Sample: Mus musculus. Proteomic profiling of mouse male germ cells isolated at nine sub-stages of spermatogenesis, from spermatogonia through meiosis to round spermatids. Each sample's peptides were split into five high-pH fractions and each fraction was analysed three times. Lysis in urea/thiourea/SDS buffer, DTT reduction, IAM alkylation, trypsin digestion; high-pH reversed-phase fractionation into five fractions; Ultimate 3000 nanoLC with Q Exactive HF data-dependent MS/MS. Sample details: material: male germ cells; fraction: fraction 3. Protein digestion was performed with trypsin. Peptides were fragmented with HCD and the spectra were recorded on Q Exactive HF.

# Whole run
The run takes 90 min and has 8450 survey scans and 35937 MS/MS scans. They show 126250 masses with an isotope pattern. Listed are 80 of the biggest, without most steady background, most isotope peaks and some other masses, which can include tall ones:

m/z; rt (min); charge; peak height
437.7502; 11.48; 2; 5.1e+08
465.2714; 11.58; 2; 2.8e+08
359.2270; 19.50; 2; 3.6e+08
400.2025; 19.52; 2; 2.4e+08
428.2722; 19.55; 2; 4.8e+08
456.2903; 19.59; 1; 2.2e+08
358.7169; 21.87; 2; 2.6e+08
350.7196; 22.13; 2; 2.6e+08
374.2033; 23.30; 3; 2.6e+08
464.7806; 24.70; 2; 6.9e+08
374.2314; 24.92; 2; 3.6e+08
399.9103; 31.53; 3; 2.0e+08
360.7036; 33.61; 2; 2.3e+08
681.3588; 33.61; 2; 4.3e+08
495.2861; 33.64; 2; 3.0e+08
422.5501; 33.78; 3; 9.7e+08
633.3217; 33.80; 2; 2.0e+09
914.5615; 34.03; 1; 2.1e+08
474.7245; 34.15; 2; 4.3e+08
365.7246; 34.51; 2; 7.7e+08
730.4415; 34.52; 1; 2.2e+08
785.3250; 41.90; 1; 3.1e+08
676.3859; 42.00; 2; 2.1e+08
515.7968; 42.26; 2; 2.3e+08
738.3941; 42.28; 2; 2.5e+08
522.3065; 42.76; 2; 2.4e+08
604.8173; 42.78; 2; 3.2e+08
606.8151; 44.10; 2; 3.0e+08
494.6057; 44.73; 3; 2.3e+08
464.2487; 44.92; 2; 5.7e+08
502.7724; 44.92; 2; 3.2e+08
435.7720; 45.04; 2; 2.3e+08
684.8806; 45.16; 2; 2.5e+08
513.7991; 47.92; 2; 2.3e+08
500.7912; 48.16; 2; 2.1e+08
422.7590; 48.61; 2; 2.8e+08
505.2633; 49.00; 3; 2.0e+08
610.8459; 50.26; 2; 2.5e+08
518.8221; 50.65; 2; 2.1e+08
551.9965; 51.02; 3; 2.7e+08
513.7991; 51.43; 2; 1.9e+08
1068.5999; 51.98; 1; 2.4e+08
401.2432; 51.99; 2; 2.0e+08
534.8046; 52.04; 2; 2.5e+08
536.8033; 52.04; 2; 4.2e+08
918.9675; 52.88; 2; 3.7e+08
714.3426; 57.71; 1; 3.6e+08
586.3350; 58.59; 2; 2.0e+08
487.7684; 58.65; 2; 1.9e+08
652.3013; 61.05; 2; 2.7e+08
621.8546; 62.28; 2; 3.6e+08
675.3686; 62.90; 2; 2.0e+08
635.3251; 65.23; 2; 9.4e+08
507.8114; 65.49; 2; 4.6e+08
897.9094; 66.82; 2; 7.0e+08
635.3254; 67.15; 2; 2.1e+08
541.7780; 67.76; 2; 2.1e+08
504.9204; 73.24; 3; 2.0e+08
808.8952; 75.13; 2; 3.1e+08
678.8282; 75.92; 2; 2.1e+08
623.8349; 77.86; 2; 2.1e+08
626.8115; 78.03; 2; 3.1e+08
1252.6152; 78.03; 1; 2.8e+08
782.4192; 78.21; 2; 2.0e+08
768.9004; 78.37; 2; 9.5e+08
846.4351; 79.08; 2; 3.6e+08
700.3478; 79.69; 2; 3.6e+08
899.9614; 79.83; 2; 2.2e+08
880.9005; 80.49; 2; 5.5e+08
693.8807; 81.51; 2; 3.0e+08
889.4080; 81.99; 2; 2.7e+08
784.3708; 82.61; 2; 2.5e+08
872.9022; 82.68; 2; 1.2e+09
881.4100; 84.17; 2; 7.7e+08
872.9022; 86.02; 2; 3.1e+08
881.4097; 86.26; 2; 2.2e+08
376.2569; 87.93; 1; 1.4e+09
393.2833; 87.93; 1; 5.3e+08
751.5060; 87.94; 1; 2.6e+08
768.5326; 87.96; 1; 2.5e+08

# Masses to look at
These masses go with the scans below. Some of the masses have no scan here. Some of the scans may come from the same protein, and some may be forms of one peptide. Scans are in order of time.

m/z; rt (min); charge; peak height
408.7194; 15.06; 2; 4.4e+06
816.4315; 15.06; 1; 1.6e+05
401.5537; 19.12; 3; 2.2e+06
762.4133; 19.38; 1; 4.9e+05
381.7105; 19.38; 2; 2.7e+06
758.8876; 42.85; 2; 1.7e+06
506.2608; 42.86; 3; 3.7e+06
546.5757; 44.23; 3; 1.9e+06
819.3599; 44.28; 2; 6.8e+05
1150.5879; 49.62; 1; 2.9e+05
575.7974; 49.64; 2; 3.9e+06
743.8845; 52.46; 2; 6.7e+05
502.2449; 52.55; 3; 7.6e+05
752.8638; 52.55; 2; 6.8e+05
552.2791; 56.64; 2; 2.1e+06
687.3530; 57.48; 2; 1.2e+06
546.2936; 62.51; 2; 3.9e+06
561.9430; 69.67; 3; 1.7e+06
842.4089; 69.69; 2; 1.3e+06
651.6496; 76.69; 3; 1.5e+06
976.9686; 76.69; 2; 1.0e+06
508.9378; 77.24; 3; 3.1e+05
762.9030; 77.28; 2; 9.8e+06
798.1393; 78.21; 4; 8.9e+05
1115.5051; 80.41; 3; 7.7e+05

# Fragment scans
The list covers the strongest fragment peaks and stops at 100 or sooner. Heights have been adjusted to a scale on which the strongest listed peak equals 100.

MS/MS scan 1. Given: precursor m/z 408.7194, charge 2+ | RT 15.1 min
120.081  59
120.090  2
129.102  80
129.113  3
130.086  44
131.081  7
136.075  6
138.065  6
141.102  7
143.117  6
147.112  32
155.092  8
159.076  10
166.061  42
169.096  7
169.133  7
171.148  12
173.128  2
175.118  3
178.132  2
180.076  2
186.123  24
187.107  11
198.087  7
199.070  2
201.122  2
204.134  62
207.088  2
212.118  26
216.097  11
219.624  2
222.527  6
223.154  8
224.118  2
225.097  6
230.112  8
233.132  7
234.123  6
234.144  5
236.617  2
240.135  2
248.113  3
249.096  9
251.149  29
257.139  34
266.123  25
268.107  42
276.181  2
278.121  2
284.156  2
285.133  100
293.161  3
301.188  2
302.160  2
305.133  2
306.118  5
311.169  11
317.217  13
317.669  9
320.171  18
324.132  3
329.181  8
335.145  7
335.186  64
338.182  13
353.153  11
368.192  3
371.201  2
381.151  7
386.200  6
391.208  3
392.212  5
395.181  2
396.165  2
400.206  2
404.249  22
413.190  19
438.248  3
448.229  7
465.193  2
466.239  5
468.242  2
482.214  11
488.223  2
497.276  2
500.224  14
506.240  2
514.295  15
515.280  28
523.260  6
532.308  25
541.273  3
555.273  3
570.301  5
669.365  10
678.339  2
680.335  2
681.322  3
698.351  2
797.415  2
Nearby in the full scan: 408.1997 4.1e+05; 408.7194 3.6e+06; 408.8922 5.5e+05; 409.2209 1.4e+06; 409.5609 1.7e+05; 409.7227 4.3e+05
Leading candidate: FHQSIGK
Match confidence: secure, 99%
Competing matches: -
Matched peaks:
- 147.11: y(1) +K
- 204.13: y(2) +G
- 317.22: y(3) +I
- 404.25: y(4) +S
- 532.31: y(5) +Q
- 669.37: y(6) +H
- 335.19: y(6)++
- 285.13: b(2) +FH
- 413.19: b(3) +Q
- 500.22: b(4) +S
- 129.10: y(1)-H2O
- 130.09: y(1)-NH3
- 186.12: y(2)-H2O
- 187.11: y(2)-NH3
- 514.30: y(5)-H2O
- 515.28: y(5)-NH3
- 395.18: b(3)-H2O
- 396.17: b(3)-NH3
- 482.21: b(4)-H2O
- 257.14: a(2)
- 400.21: precursor-NH3++
- 173.13: int SI-CO
- 198.09: int QS-H2O
- 201.12: int SI
- 216.10: int QS
- 266.12: int HQ
- 311.17: int QSI-H2O
- 329.18: int QSI
- 335.15: int HQS-H2O
- 353.15: int HQS
- 386.20: int QSIG
- 466.24: int HQSI
- 120.08: Imm-F

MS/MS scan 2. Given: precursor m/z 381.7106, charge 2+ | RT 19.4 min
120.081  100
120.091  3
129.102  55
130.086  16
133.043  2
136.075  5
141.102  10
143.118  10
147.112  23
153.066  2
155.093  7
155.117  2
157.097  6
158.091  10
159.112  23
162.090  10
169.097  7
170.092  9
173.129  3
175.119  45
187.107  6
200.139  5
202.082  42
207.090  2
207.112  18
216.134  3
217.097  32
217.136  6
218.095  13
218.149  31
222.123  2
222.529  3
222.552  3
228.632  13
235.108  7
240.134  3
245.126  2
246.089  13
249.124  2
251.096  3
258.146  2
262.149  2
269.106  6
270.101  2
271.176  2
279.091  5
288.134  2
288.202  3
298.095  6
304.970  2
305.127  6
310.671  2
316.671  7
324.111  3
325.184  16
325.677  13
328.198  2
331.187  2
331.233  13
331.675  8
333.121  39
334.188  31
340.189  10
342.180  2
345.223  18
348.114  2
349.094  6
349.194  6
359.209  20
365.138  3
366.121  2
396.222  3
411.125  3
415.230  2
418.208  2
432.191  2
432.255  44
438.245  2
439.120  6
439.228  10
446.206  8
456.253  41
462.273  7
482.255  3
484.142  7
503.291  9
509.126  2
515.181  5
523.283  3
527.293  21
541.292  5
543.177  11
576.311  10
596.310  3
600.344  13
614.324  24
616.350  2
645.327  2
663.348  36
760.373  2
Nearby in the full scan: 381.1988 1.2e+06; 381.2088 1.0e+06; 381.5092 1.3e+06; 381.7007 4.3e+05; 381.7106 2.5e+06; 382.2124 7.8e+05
Leading candidate: VSNMIAK
Match confidence: secure, 99%
Competing matches: -
Matched peaks:
- 147.11: y(1) +K
- 218.15: y(2) +A
- 331.23: y(3) +I
- 462.27: y(4) +M
- 576.31: y(5) +N
- 663.35: y(6) +S
- 187.11: b(2) +VS
- 432.19: b(4) +NM
- 129.10: y(1)-H2O
- 130.09: y(1)-NH3
- 200.14: y(2)-H2O
- 169.10: b(2)-H2O
- 159.11: a(2)

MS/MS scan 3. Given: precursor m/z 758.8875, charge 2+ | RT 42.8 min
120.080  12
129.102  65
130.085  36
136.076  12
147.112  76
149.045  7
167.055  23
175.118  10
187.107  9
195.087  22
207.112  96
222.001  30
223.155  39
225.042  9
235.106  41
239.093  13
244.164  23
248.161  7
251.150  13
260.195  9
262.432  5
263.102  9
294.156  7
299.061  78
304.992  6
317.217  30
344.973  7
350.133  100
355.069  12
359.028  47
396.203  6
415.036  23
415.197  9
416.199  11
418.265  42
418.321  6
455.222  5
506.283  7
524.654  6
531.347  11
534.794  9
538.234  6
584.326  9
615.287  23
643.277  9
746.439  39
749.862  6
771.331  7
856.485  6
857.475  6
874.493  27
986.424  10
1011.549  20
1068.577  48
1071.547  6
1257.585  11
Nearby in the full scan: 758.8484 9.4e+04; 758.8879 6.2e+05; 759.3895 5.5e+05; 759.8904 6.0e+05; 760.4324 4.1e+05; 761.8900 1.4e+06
Leading candidate: SFDVGHQSQITGIK
Match confidence: secure, 99%
Competing matches: -
Matched peaks:
- 147.11: y(1) +K
- 260.20: y(2) +I
- 317.22: y(3) +G
- 418.27: y(4) +T
- 531.35: y(5) +I
- 746.44: y(7) +SQ
- 874.49: y(8) +Q
- 1011.55: y(9) +H
- 506.28: y(9)++
- 1068.58: y(10) +G
- 534.79: y(10)++
- 584.33: y(11)++ +V
- 235.11: b(2) +SF
- 350.13: b(3) +D
- 643.28: b(6) +VGH
- 771.33: b(7) +Q
- 986.42: b(9) +SQ
- 1257.59: b(12) +ITG
- 129.10: y(1)-H2O
- 130.09: y(1)-NH3
- 856.49: y(8)-H2O
- 857.48: y(8)-NH3
- 207.11: a(2)
- 615.29: a(6)
- 195.09: int GH
- 263.10: int FD
- 294.16: int VGH
- 120.08: Imm-F

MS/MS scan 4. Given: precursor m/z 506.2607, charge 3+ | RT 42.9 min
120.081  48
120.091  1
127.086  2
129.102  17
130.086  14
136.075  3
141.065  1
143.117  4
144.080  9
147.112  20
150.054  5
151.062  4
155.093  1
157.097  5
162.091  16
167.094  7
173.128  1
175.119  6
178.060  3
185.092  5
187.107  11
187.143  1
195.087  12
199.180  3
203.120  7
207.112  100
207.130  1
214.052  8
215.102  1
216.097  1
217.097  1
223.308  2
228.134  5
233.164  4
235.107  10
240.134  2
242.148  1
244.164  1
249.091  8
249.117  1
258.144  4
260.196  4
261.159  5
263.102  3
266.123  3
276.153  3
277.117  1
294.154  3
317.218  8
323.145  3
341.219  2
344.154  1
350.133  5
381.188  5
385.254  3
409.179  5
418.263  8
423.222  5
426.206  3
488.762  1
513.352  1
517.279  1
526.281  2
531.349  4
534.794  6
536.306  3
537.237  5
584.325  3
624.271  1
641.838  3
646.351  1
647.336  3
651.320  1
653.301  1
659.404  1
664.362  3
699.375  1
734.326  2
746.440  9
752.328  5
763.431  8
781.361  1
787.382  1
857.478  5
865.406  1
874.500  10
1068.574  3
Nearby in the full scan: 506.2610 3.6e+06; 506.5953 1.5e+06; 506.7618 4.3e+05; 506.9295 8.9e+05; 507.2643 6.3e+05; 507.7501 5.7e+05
Same neutral mass as scan 3, in a different charge state and at about the same time. Recurring here: that scan's y(3), y(4), y(5), y(7), y(8), y(10), y(10)++ and y(11)++.
Leading candidate: SFDVGHQSQITGIK
Match confidence: secure, 99%
Competing matches: -
Matched peaks:
- 147.11: y(1) +K
- 260.20: y(2) +I
- 317.22: y(3) +G
- 418.26: y(4) +T
- 531.35: y(5) +I
- 659.40: y(6) +Q
- 746.44: y(7) +S
- 874.50: y(8) +Q
- 1068.57: y(10) +GH
- 534.79: y(10)++
- 584.33: y(11)++ +V
- 641.84: y(12)++ +D
- 235.11: b(2) +SF
- 350.13: b(3) +D
- 129.10: y(1)-H2O
- 130.09: y(1)-NH3
- 857.48: y(8)-NH3
- 526.28: y(10)-NH3++
- 217.10: b(2)-H2O
- 207.11: a(2)
- 157.10: int VG
- 167.09: int GH-CO
- 187.11: int DV-CO
- 195.09: int GH
- 215.10: int DV
- 216.10: int QS
- 242.15: int QI
- 263.10: int FD
- 266.12: int HQ
- 294.15: int VGH
- 323.15: int GHQ
- 344.15: int QSQ
- 409.18: int DVGH
- 120.08: Imm-F

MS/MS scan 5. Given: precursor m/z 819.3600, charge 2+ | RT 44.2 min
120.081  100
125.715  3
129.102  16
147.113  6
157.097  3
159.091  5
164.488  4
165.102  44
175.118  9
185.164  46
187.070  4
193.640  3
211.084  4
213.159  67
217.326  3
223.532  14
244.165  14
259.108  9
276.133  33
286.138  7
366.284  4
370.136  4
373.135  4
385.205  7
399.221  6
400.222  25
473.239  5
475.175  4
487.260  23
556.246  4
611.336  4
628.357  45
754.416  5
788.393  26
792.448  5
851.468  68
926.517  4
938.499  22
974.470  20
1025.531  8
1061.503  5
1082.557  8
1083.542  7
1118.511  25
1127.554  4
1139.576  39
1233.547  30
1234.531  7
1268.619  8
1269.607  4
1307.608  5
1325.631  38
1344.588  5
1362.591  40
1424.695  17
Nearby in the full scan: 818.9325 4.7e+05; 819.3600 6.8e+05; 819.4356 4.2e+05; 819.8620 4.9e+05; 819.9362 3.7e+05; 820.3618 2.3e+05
Leading candidate: FQEDGSWC[+57.0215]PMRPK
Match confidence: secure, 99%
Competing matches: -
Matched peaks:
- 147.11: y(1) +K
- 244.17: y(2) +P
- 628.36: y(5) +PMR
- 788.39: y(6) +C[+57.0215]
- 974.47: y(7) +W
- 1061.50: y(8) +S
- 1118.51: y(9) +G
- 1233.55: y(10) +D
- 1362.59: y(11) +E
- 276.13: b(2) +FQ
- 129.10: y(1)-H2O
- 611.34: y(5)-NH3
- 1344.59: y(11)-H2O
- 259.11: b(2)-NH3
- 373.14: int QED
- 120.08: Imm-F
- 159.09: Imm-W
Probably mixed in: VLVGEGGSSPGPLSPQR/2 at m/z 818.93, with y(1) 175.12, b(2) 213.16, y(4) 487.26, y(7) 754.42, y(8) 851.47, y(9) 938.50, y(10) 1025.53, y(11) 1082.56, y(12) 1139.58, y(13) 1268.62

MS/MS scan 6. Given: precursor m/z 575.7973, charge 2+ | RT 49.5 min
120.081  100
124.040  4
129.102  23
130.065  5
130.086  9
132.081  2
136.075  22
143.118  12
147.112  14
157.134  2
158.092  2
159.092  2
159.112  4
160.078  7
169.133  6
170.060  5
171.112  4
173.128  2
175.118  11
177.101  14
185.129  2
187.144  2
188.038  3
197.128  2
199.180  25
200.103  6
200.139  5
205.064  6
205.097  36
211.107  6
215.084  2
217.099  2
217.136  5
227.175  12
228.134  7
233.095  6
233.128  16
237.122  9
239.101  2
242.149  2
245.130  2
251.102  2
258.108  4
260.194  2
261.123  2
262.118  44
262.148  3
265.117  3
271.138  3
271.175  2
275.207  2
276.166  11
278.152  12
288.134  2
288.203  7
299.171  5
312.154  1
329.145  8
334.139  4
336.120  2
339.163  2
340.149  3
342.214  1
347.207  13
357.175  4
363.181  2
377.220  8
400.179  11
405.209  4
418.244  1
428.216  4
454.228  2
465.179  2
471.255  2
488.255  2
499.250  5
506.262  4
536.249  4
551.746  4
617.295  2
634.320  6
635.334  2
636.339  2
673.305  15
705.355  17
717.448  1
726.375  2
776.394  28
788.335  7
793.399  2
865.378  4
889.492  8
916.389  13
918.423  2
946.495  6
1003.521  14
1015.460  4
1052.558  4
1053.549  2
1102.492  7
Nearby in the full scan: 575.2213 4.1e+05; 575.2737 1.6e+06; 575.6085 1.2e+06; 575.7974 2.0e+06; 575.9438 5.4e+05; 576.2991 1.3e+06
Leading candidate: FGGLAAQEVMK
Match confidence: secure, 99%
Competing matches: -
Matched peaks:
- 147.11: y(1) +K
- 278.15: y(2) +M
- 377.22: y(3) +V
- 506.26: y(4) +E
- 634.32: y(5) +Q
- 705.36: y(6) +A
- 776.39: y(7) +A
- 946.50: y(9) +GL
- 1003.52: y(10) +G
- 205.10: b(2) +FG
- 262.12: b(3) +G
- 129.10: y(1)-H2O
- 130.09: y(1)-NH3
- 261.12: y(2)-NH3
- 488.26: y(4)-H2O
- 617.30: y(5)-NH3
- 177.10: a(2)
- 143.12: int GL-CO
- 157.13: int LA-CO
- 171.11: int GL
- 185.13: int LA
- 200.10: int AQ
- 228.13: int GGL
- 242.15: int GLA
- 258.11: int QE
- 271.14: int AAQ
- 299.17: int GGLA
- 329.15: int AQE
- 339.16: int QEV-H2O
- 357.18: int QEV
- 400.18: int AAQE
- 428.22: int AQEV
- 120.08: Imm-F

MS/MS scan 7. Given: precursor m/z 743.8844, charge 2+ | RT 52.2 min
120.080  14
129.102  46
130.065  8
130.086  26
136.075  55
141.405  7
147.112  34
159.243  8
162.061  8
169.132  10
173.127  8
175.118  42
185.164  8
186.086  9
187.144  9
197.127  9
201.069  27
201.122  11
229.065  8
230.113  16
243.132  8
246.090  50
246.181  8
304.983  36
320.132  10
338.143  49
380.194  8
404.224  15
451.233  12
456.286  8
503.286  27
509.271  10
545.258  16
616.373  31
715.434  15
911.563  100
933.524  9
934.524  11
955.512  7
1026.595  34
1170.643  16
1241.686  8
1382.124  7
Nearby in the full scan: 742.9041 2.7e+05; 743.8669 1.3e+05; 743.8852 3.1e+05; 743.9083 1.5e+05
Leading candidate: MNAGSDPVVIVSAAR
Match confidence: secure, 99%
Competing matches: -
Matched peaks:
- 175.12: y(1) +R
- 404.22: y(4) +SAA
- 503.29: y(5) +V
- 616.37: y(6) +I
- 715.43: y(7) +V
- 911.56: y(9) +PV
- 456.29: y(9)++
- 1026.60: y(10) +D
- 1170.64: y(12) +GS
- 1241.69: y(13) +A
- 246.09: b(2) +MN
- 229.07: b(2)-NH3
- 169.13: int PV-CO
- 186.09: int NA
- 197.13: int PV
- 230.11: int SAA

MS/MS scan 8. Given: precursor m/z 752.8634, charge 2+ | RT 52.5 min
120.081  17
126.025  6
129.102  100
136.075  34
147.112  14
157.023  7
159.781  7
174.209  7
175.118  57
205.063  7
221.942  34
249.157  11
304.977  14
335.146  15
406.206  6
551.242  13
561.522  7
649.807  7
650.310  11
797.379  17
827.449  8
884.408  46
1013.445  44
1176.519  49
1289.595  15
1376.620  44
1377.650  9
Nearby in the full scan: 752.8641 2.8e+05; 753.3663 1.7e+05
Leading candidate: KSLYESFVSSSDR
Match confidence: secure, 99%
Competing matches: -
Matched peaks:
- 175.12: y(1) +R
- 551.24: y(5)
- 650.31: y(6) +V
- 797.38: y(7) +F
- 884.41: y(8) +S
- 1013.45: y(9) +E
- 1176.52: y(10) +Y
- 1289.60: y(11) +L
- 1376.62: y(12) +S
- 120.08: Imm-F
- 136.08: Imm-Y

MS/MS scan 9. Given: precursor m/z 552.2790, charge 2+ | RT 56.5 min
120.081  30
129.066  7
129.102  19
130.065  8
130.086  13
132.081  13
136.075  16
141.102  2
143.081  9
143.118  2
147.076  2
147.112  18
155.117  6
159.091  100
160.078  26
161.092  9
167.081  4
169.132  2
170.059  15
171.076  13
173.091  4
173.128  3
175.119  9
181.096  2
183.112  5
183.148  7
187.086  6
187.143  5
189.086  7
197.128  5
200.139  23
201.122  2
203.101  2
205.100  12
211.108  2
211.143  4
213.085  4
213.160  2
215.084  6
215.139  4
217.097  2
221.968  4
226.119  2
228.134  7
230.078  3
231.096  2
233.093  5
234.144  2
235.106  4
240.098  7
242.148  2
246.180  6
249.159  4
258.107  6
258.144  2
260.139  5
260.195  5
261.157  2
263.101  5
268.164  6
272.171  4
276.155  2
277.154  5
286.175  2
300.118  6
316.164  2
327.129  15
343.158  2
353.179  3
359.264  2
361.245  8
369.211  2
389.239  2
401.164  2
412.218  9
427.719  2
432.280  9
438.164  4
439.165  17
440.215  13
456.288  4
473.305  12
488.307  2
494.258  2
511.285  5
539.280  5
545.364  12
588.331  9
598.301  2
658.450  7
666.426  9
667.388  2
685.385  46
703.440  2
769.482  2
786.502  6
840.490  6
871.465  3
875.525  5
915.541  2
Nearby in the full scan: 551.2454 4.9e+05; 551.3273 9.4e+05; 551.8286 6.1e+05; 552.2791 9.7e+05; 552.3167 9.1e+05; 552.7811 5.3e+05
Leading candidate: MTWPN[+0.9840]NIVK
Match confidence: probable, 95%
Competing matches: -
Matched peaks:
- 147.11: y(1) +K
- 246.18: y(2) +V
- 359.26: y(3) +I
- 473.31: y(4) +N
- 588.33: y(5) +N[+0.9840]
- 685.39: y(6) +P
- 871.47: y(7) +W
- 233.09: b(2) +MT
- 129.10: y(1)-H2O
- 130.09: y(1)-NH3
- 427.72: y(7)-NH3++
- 215.08: b(2)-H2O
- 401.16: b(3)-H2O
- 205.10: a(2)
- 327.13: int PN[+0.9840]N
- 343.16: int N[+0.9840]NI
- 440.22: int PN[+0.9840]NI
- 539.28: int PN[+0.9840]NIV
- 159.09: Imm-W

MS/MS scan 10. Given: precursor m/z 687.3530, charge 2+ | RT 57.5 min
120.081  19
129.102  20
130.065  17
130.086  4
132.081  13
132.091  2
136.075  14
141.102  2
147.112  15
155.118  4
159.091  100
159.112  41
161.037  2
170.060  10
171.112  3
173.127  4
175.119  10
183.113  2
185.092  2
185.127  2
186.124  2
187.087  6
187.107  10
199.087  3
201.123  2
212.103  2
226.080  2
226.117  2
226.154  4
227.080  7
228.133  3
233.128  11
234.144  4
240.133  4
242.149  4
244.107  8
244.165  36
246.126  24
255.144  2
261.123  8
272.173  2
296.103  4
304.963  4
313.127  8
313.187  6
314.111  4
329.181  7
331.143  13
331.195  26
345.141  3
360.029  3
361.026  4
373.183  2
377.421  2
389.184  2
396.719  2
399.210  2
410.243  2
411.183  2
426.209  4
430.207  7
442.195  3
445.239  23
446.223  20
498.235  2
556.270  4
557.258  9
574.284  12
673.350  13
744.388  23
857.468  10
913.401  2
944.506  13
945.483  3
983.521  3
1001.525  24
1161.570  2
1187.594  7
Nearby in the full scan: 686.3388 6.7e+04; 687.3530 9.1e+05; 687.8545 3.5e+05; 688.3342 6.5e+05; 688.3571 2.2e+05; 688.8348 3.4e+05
Leading candidate: SVWGSLAVQN[+0.9840]SPK
Match confidence: secure, 98%
Competing matches: -
Matched peaks:
- 147.11: y(1) +K
- 244.17: y(2) +P
- 331.20: y(3) +S
- 446.22: y(4) +N[+0.9840]
- 574.28: y(5) +Q
- 673.35: y(6) +V
- 744.39: y(7) +A
- 857.47: y(8) +L
- 944.51: y(9) +S
- 1001.53: y(10) +G
- 1187.59: y(11) +W
- 187.11: b(2) +SV
- 373.18: b(3) +W
- 430.21: b(4) +G
- 129.10: y(1)-H2O
- 130.09: y(1)-NH3
- 226.15: y(2)-H2O
- 313.19: y(3)-H2O
- 556.27: y(5)-H2O
- 557.26: y(5)-NH3
- 983.52: y(10)-H2O
- 159.11: a(2)
- 171.11: int AV
- 173.13: int SL-CO
- 183.11: int SL-H2O
- 185.09: int SP
- 185.13: int LA
- 201.12: int SL
- 228.13: int VQ
- 244.11: int WG
- 329.18: int GSLA
- 159.09: Imm-W

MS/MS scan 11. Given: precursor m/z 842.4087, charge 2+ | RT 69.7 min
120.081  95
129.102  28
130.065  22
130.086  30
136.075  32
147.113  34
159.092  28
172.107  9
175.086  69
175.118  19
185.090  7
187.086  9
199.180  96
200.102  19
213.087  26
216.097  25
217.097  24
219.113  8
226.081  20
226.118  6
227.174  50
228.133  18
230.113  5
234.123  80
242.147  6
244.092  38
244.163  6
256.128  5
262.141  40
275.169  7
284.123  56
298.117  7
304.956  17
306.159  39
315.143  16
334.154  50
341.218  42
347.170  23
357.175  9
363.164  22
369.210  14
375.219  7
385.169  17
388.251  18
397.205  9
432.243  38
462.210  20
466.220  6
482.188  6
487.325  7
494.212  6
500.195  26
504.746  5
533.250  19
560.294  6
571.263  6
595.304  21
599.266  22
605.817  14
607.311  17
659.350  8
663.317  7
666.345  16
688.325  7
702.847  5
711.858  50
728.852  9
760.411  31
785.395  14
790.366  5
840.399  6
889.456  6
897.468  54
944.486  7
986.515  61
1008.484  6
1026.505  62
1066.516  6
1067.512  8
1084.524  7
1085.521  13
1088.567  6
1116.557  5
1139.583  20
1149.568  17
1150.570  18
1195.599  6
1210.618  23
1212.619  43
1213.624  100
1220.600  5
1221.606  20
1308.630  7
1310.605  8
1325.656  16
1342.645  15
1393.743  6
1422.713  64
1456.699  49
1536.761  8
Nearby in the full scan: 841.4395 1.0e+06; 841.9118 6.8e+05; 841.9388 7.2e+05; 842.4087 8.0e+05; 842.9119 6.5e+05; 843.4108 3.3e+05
Leading candidate: NFPN[+0.9840]AIEHTVQWAR
Match confidence: secure, 99%
Competing matches: -
Matched peaks:
- 175.12: y(1) +R
- 432.24: y(3) +WA
- 560.29: y(4) +Q
- 659.35: y(5) +V
- 760.41: y(6) +T
- 897.47: y(7) +H
- 1026.51: y(8) +E
- 1139.58: y(9) +I
- 1210.62: y(10) +A
- 605.82: y(10)++
- 1325.66: y(11) +N[+0.9840]
- 1422.71: y(12) +P
- 711.86: y(12)++
- 785.40: y(13)++ +F
- 1008.48: y(8)-H2O
- 504.75: y(8)-H2O++
- 1308.63: y(11)-NH3
- 702.85: y(12)-H2O++
- 234.12: a(2)
- 284.12: int PN[+0.9840]A
- 397.21: int PN[+0.9840]AI
- 120.08: Imm-F
- 159.09: Imm-W

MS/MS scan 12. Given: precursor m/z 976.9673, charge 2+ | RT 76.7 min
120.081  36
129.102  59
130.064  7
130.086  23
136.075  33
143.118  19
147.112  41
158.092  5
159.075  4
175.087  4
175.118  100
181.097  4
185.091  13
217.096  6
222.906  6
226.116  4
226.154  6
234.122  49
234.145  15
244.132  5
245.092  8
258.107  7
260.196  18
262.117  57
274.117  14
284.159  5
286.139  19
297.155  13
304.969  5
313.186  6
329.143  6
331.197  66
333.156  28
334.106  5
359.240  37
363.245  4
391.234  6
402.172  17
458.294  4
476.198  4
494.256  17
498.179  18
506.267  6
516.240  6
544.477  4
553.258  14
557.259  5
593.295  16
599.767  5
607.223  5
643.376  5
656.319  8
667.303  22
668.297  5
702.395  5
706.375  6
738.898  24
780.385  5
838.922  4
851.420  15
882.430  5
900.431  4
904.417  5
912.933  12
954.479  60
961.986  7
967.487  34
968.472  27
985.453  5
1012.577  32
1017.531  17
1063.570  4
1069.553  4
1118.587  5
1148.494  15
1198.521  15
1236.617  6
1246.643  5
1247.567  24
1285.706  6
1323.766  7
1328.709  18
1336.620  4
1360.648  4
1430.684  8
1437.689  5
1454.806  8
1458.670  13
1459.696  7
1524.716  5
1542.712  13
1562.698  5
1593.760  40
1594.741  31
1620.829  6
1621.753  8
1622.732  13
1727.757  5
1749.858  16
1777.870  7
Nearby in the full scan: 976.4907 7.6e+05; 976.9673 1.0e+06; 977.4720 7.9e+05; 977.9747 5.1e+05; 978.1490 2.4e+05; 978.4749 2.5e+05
Leading candidate: KPGQGWDDTYVLSDMLK
Match confidence: secure, 99%
Competing matches: -
Matched peaks:
- 147.11: y(1) +K
- 260.20: y(2) +L
- 391.23: y(3) +M
- 506.27: y(4) +D
- 593.30: y(5) +S
- 706.38: y(6) +L
- 1069.55: y(9) +TYV
- 1542.71: y(13)
- 912.93: y(16)++ +PGQ
- 226.15: b(2) +KP
- 1148.49: b(10)
- 1247.57: b(11) +V
- 1360.65: b(12) +L
- 1562.70: b(14) +SD
- 129.10: y(1)-H2O
- 130.09: y(1)-NH3
- 1524.72: y(13)-H2O
- 904.42: y(16)-NH3++
- 968.47: precursor-NH3++
- 136.08: Imm-Y

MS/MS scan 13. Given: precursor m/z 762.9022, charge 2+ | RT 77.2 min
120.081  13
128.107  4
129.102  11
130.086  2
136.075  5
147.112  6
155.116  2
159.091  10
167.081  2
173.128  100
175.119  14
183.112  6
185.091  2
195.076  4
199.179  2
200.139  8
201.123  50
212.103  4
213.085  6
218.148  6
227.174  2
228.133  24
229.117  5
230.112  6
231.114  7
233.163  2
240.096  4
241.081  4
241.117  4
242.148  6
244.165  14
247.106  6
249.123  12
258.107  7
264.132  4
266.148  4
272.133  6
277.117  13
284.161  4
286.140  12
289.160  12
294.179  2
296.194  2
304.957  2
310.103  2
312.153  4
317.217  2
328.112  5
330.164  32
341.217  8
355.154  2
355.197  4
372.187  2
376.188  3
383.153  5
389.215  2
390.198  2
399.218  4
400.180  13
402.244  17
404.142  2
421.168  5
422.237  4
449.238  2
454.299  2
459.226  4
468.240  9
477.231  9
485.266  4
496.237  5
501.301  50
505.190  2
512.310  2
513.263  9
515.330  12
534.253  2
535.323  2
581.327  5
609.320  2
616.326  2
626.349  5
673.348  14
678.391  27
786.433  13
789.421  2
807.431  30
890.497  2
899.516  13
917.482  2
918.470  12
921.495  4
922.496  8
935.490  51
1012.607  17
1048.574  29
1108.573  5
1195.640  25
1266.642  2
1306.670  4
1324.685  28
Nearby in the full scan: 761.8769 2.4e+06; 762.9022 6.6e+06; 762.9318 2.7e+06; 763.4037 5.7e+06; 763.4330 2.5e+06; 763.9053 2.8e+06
Leading candidate: TVEFLQEYIINR
Match confidence: secure, 99%
Competing matches: -
Matched peaks:
- 175.12: y(1) +R
- 289.16: y(2) +N
- 402.24: y(3) +I
- 515.33: y(4) +I
- 678.39: y(5) +Y
- 807.43: y(6) +E
- 935.49: y(7) +Q
- 1048.57: y(8) +L
- 1195.64: y(9) +F
- 1324.69: y(10) +E
- 201.12: b(2) +TV
- 330.16: b(3) +E
- 477.23: b(4) +F
- 272.13: y(2)-NH3
- 789.42: y(6)-H2O
- 917.48: y(7)-H2O
- 918.47: y(7)-NH3
- 1306.67: y(10)-H2O
- 183.11: b(2)-H2O
- 312.15: b(3)-H2O
- 459.23: b(4)-H2O
- 173.13: a(2)
- 449.24: a(4)
- 199.18: int II-CO
- 200.14: int IN-CO
- 227.17: int II
- 228.13: int IN
- 229.12: int VE
- 230.11: int QE-CO
- 240.10: int QE-H2O
- 242.15: int LQ
- 249.12: int EF-CO
- 258.11: int QE
- 277.12: int EF
- 341.22: int IIN
- 372.19: int EFL-H2O
- 389.22: int FLQ
- 390.20: int EFL
- 421.17: int QEY
- 534.25: int LQEY
- 120.08: Imm-F
- 136.08: Imm-Y
Probably mixed in: GDINILLIGDPSVAK/2 at m/z 762.93, with y(1) 147.11, y(2) 218.15, b(3) 286.14, y(3) 317.22, b(4) 400.18, y(5) 501.30, b(5) 513.26, y(6) 616.33, b(6) 626.35, y(7) 673.35, y(8) 786.43, y(9) 899.52

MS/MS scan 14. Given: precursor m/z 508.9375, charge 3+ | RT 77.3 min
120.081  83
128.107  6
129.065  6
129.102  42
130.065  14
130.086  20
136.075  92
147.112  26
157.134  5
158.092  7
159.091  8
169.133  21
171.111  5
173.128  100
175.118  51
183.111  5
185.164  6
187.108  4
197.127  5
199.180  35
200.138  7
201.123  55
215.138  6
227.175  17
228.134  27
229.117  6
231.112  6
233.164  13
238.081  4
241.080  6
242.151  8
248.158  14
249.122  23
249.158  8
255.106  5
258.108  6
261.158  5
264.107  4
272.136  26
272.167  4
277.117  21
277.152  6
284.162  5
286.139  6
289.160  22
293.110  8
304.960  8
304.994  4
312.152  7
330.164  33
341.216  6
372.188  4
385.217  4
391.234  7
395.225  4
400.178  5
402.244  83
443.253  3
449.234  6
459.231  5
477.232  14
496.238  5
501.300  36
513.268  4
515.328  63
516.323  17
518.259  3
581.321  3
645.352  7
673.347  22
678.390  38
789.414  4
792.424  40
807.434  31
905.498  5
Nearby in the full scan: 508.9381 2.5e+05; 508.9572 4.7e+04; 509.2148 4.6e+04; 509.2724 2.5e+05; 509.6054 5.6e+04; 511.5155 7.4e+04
Same neutral mass as scan 13, in a different charge state and at about the same time. The peaks in common include scan 13's b(3), b(4), y(1), y(2), y(3), y(4), y(5) and y(6).
Leading candidate: TVEFLQEYIINR
Match confidence: secure, 99%
Competing matches: -
Matched peaks:
- 175.12: y(1) +R
- 289.16: y(2) +N
- 402.24: y(3) +I
- 515.33: y(4) +I
- 678.39: y(5) +Y
- 807.43: y(6) +E
- 201.12: b(2) +TV
- 330.16: b(3) +E
- 477.23: b(4) +F
- 158.09: y(1)-NH3
- 272.14: y(2)-NH3
- 385.22: y(3)-NH3
- 183.11: b(2)-H2O
- 312.15: b(3)-H2O
- 173.13: a(2)
- 449.23: a(4)
- 199.18: int II-CO
- 200.14: int IN-CO
- 227.18: int II
- 228.13: int IN
- 229.12: int VE
- 233.16: int FL-CO
- 242.15: int LQ
- 249.12: int EF-CO
- 249.16: int YI-CO
- 258.11: int QE
- 261.16: int FL
- 277.12: int EF
- 277.15: int YI
- 293.11: int EY
- 341.22: int IIN
- 518.26: int EFLQ
- 120.08: Imm-F
- 136.08: Imm-Y

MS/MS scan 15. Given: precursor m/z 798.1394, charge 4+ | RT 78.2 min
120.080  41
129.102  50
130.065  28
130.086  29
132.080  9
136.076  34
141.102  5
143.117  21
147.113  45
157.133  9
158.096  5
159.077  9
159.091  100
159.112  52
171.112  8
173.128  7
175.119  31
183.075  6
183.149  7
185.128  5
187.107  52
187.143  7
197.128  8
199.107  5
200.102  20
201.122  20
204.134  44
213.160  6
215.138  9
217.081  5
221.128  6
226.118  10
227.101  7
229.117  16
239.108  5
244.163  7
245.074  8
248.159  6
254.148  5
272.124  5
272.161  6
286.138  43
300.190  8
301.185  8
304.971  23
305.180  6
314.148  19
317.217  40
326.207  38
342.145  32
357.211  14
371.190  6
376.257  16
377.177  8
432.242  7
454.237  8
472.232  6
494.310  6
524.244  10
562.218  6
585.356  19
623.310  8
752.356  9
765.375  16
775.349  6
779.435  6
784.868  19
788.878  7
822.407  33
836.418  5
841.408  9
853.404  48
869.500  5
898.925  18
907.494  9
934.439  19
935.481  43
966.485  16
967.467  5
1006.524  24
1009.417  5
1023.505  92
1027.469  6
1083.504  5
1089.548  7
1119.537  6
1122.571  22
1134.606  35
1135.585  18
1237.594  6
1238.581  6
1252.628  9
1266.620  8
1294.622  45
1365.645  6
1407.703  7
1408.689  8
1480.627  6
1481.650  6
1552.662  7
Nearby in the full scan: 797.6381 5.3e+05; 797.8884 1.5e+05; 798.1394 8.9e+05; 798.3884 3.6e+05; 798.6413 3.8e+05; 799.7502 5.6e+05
Leading candidate: AVTLHDQGIAQWADLSSQFC[+57.0215]LREEDIGK picked at isotope +2
Match confidence: secure, 98%
Competing matches: -
Matched peaks:
- 147.11: y(1) +K
- 204.13: y(2) +G
- 317.22: y(3) +I
- 159.11: y(3)++
- 432.24: y(4) +D
- 1119.54: y(9)
- 1266.62: y(10) +F
- 784.87: y(13)++ +SSQ
- 841.41: y(14)++ +L
- 898.93: y(15)++ +D
- 934.44: y(16)++ +A
- 623.31: y(16)+++
- 1027.47: y(17)++ +W
- 171.11: b(2) +AV
- 272.16: b(3) +T
- 765.38: b(7)
- 822.41: b(8) +G
- 935.48: b(9) +I
- 1006.52: b(10) +A
- 1134.61: b(11) +Q
- 129.10: y(1)-H2O
- 130.09: y(1)-NH3
- 187.11: y(2)-NH3
- 300.19: y(3)-NH3
- 254.15: b(3)-H2O
- 143.12: a(2)
- 244.16: a(3)
- 907.49: a(9)
- 157.13: int IA-CO
- 173.13: int VT-CO
- 185.13: int IA
- 187.14: int TL-CO
- 197.13: int TL-H2O
- 200.10: int AQ
- 201.12: int VT
- 215.14: int TL
- 217.08: int ED-CO
- 229.12: int DL
- 245.07: int ED
- 286.14: int DIG
- 120.08: Imm-F
- 159.09: Imm-W

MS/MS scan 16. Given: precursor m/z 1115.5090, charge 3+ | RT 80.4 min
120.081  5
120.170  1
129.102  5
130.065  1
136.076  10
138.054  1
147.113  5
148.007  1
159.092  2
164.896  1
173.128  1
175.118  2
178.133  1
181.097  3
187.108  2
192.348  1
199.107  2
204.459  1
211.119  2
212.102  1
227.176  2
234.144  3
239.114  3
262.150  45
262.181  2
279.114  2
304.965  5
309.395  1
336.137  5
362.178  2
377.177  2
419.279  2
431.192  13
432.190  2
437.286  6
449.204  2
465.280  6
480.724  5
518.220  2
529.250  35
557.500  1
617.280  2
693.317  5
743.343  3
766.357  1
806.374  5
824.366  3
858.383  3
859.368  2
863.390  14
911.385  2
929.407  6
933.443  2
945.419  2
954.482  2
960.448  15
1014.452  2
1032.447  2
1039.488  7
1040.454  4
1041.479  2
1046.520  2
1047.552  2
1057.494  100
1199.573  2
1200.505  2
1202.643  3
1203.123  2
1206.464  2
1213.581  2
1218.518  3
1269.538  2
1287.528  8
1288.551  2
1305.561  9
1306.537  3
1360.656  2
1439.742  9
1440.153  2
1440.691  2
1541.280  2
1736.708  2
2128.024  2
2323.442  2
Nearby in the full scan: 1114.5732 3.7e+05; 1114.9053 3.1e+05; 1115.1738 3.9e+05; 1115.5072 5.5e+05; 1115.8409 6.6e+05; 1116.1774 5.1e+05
Leading candidate: VSGPDSSLDSSWSPTYSVMFGVPPGPTNEMSK picked at isotope +1
Match confidence: probable, 90%
Competing matches: -
Matched peaks:
- 147.11: y(1) +K
- 234.14: y(2) +S
- 806.37: y(7)
- 863.39: y(8) +G
- 960.45: y(9) +P
- 480.72: y(9)++
- 1057.49: y(10) +P
- 529.25: y(10)++
- 1213.58: y(12) +GV
- 1360.66: y(13) +F
- 187.11: b(2) +VS
- 858.38: b(9)
- 945.42: b(10) +S
- 1032.45: b(11) +S
- 1218.52: b(12) +W
- 1305.56: b(13) +S
- 129.10: y(1)-H2O
- 1039.49: y(10)-H2O
- 1040.45: y(10)-NH3
- 1014.45: b(11)-H2O
- 1200.51: b(12)-H2O
- 1287.53: b(13)-H2O
- 181.10: int PT-H2O
- 199.11: int PT
- 279.11: int MF
- 336.14: int MFG
- 449.20: int SPTY
- 120.08: Imm-F
- 136.08: Imm-Y
- 159.09: Imm-W

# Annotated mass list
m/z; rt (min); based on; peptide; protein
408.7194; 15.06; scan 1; FHQSIGK; Ash2l
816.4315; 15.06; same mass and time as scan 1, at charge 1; FHQSIGK; Ash2l
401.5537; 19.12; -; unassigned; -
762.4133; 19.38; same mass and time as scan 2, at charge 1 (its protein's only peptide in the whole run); VSNMIAK; Hus1 (rests on one peptide)
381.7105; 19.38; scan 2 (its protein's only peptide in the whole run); VSNMIAK; Hus1 (rests on one peptide)
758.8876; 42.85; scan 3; SFDVGHQSQITGIK; Fbxw9
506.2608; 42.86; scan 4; SFDVGHQSQITGIK; Fbxw9
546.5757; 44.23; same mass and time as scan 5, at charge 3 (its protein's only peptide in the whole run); FQEDGSWC[+57.0215]PMRPK; Pias2 (rests on one peptide)
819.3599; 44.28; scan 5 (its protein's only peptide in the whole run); FQEDGSWC[+57.0215]PMRPK; Pias2 (rests on one peptide)
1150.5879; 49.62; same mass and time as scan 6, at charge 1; FGGLAAQEVMK; Uba1y
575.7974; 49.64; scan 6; FGGLAAQEVMK; Uba1y
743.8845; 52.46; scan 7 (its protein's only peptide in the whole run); MNAGSDPVVIVSAAR; Acat2 (rests on one peptide)
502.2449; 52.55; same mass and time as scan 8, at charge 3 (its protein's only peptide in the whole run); KSLYESFVSSSDR; Nelfe (rests on one peptide)
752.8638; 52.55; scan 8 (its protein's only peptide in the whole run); KSLYESFVSSSDR; Nelfe (rests on one peptide)
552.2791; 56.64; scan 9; MTWPN[+0.9840]NIVK; Ash2l
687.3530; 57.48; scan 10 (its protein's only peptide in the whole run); SVWGSLAVQN[+0.9840]SPK; Nelfe (rests on one peptide)
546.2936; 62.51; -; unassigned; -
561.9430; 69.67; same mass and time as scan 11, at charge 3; NFPN[+0.9840]AIEHTVQWAR; Uba1y
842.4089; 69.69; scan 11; NFPN[+0.9840]AIEHTVQWAR; Uba1y
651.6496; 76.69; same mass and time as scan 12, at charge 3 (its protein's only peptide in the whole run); KPGQGWDDTYVLSDMLK; Mettl13 (rests on one peptide)
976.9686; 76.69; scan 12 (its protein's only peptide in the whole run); KPGQGWDDTYVLSDMLK; Mettl13 (rests on one peptide)
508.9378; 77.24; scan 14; TVEFLQEYIINR; Akap8
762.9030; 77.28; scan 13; TVEFLQEYIINR; Akap8
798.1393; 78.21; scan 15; AVTLHDQGIAQWADLSSQFC[+57.0215]LREEDIGK picked at isotope +2; Uba1y
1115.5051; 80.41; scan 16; VSGPDSSLDSSWSPTYSVMFGVPPGPTNEMSK picked at isotope +1; Uba1y

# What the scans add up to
- Scans 1 and 9: 2 peptides of Set1/Ash2 histone methyltransferase complex subunit ASH2 (Ash2l, Q91X20). These scans cover residues 212-220 and 463-469 of its 623 residues.
- Scans 6, 11, 15 and 16: 4 peptides of Ubiquitin-like modifier-activating enzyme 1 Y (Uba1y, P31254). These scans cover residues 12-43, 97-124, 400-410 and 635-648 of its 1058 residues.
- Scans 8 and 10: 2 peptides of Negative elongation factor E (Nelfe, P19426). These scans cover residues 130-142 and 347-359 of its 375 residues.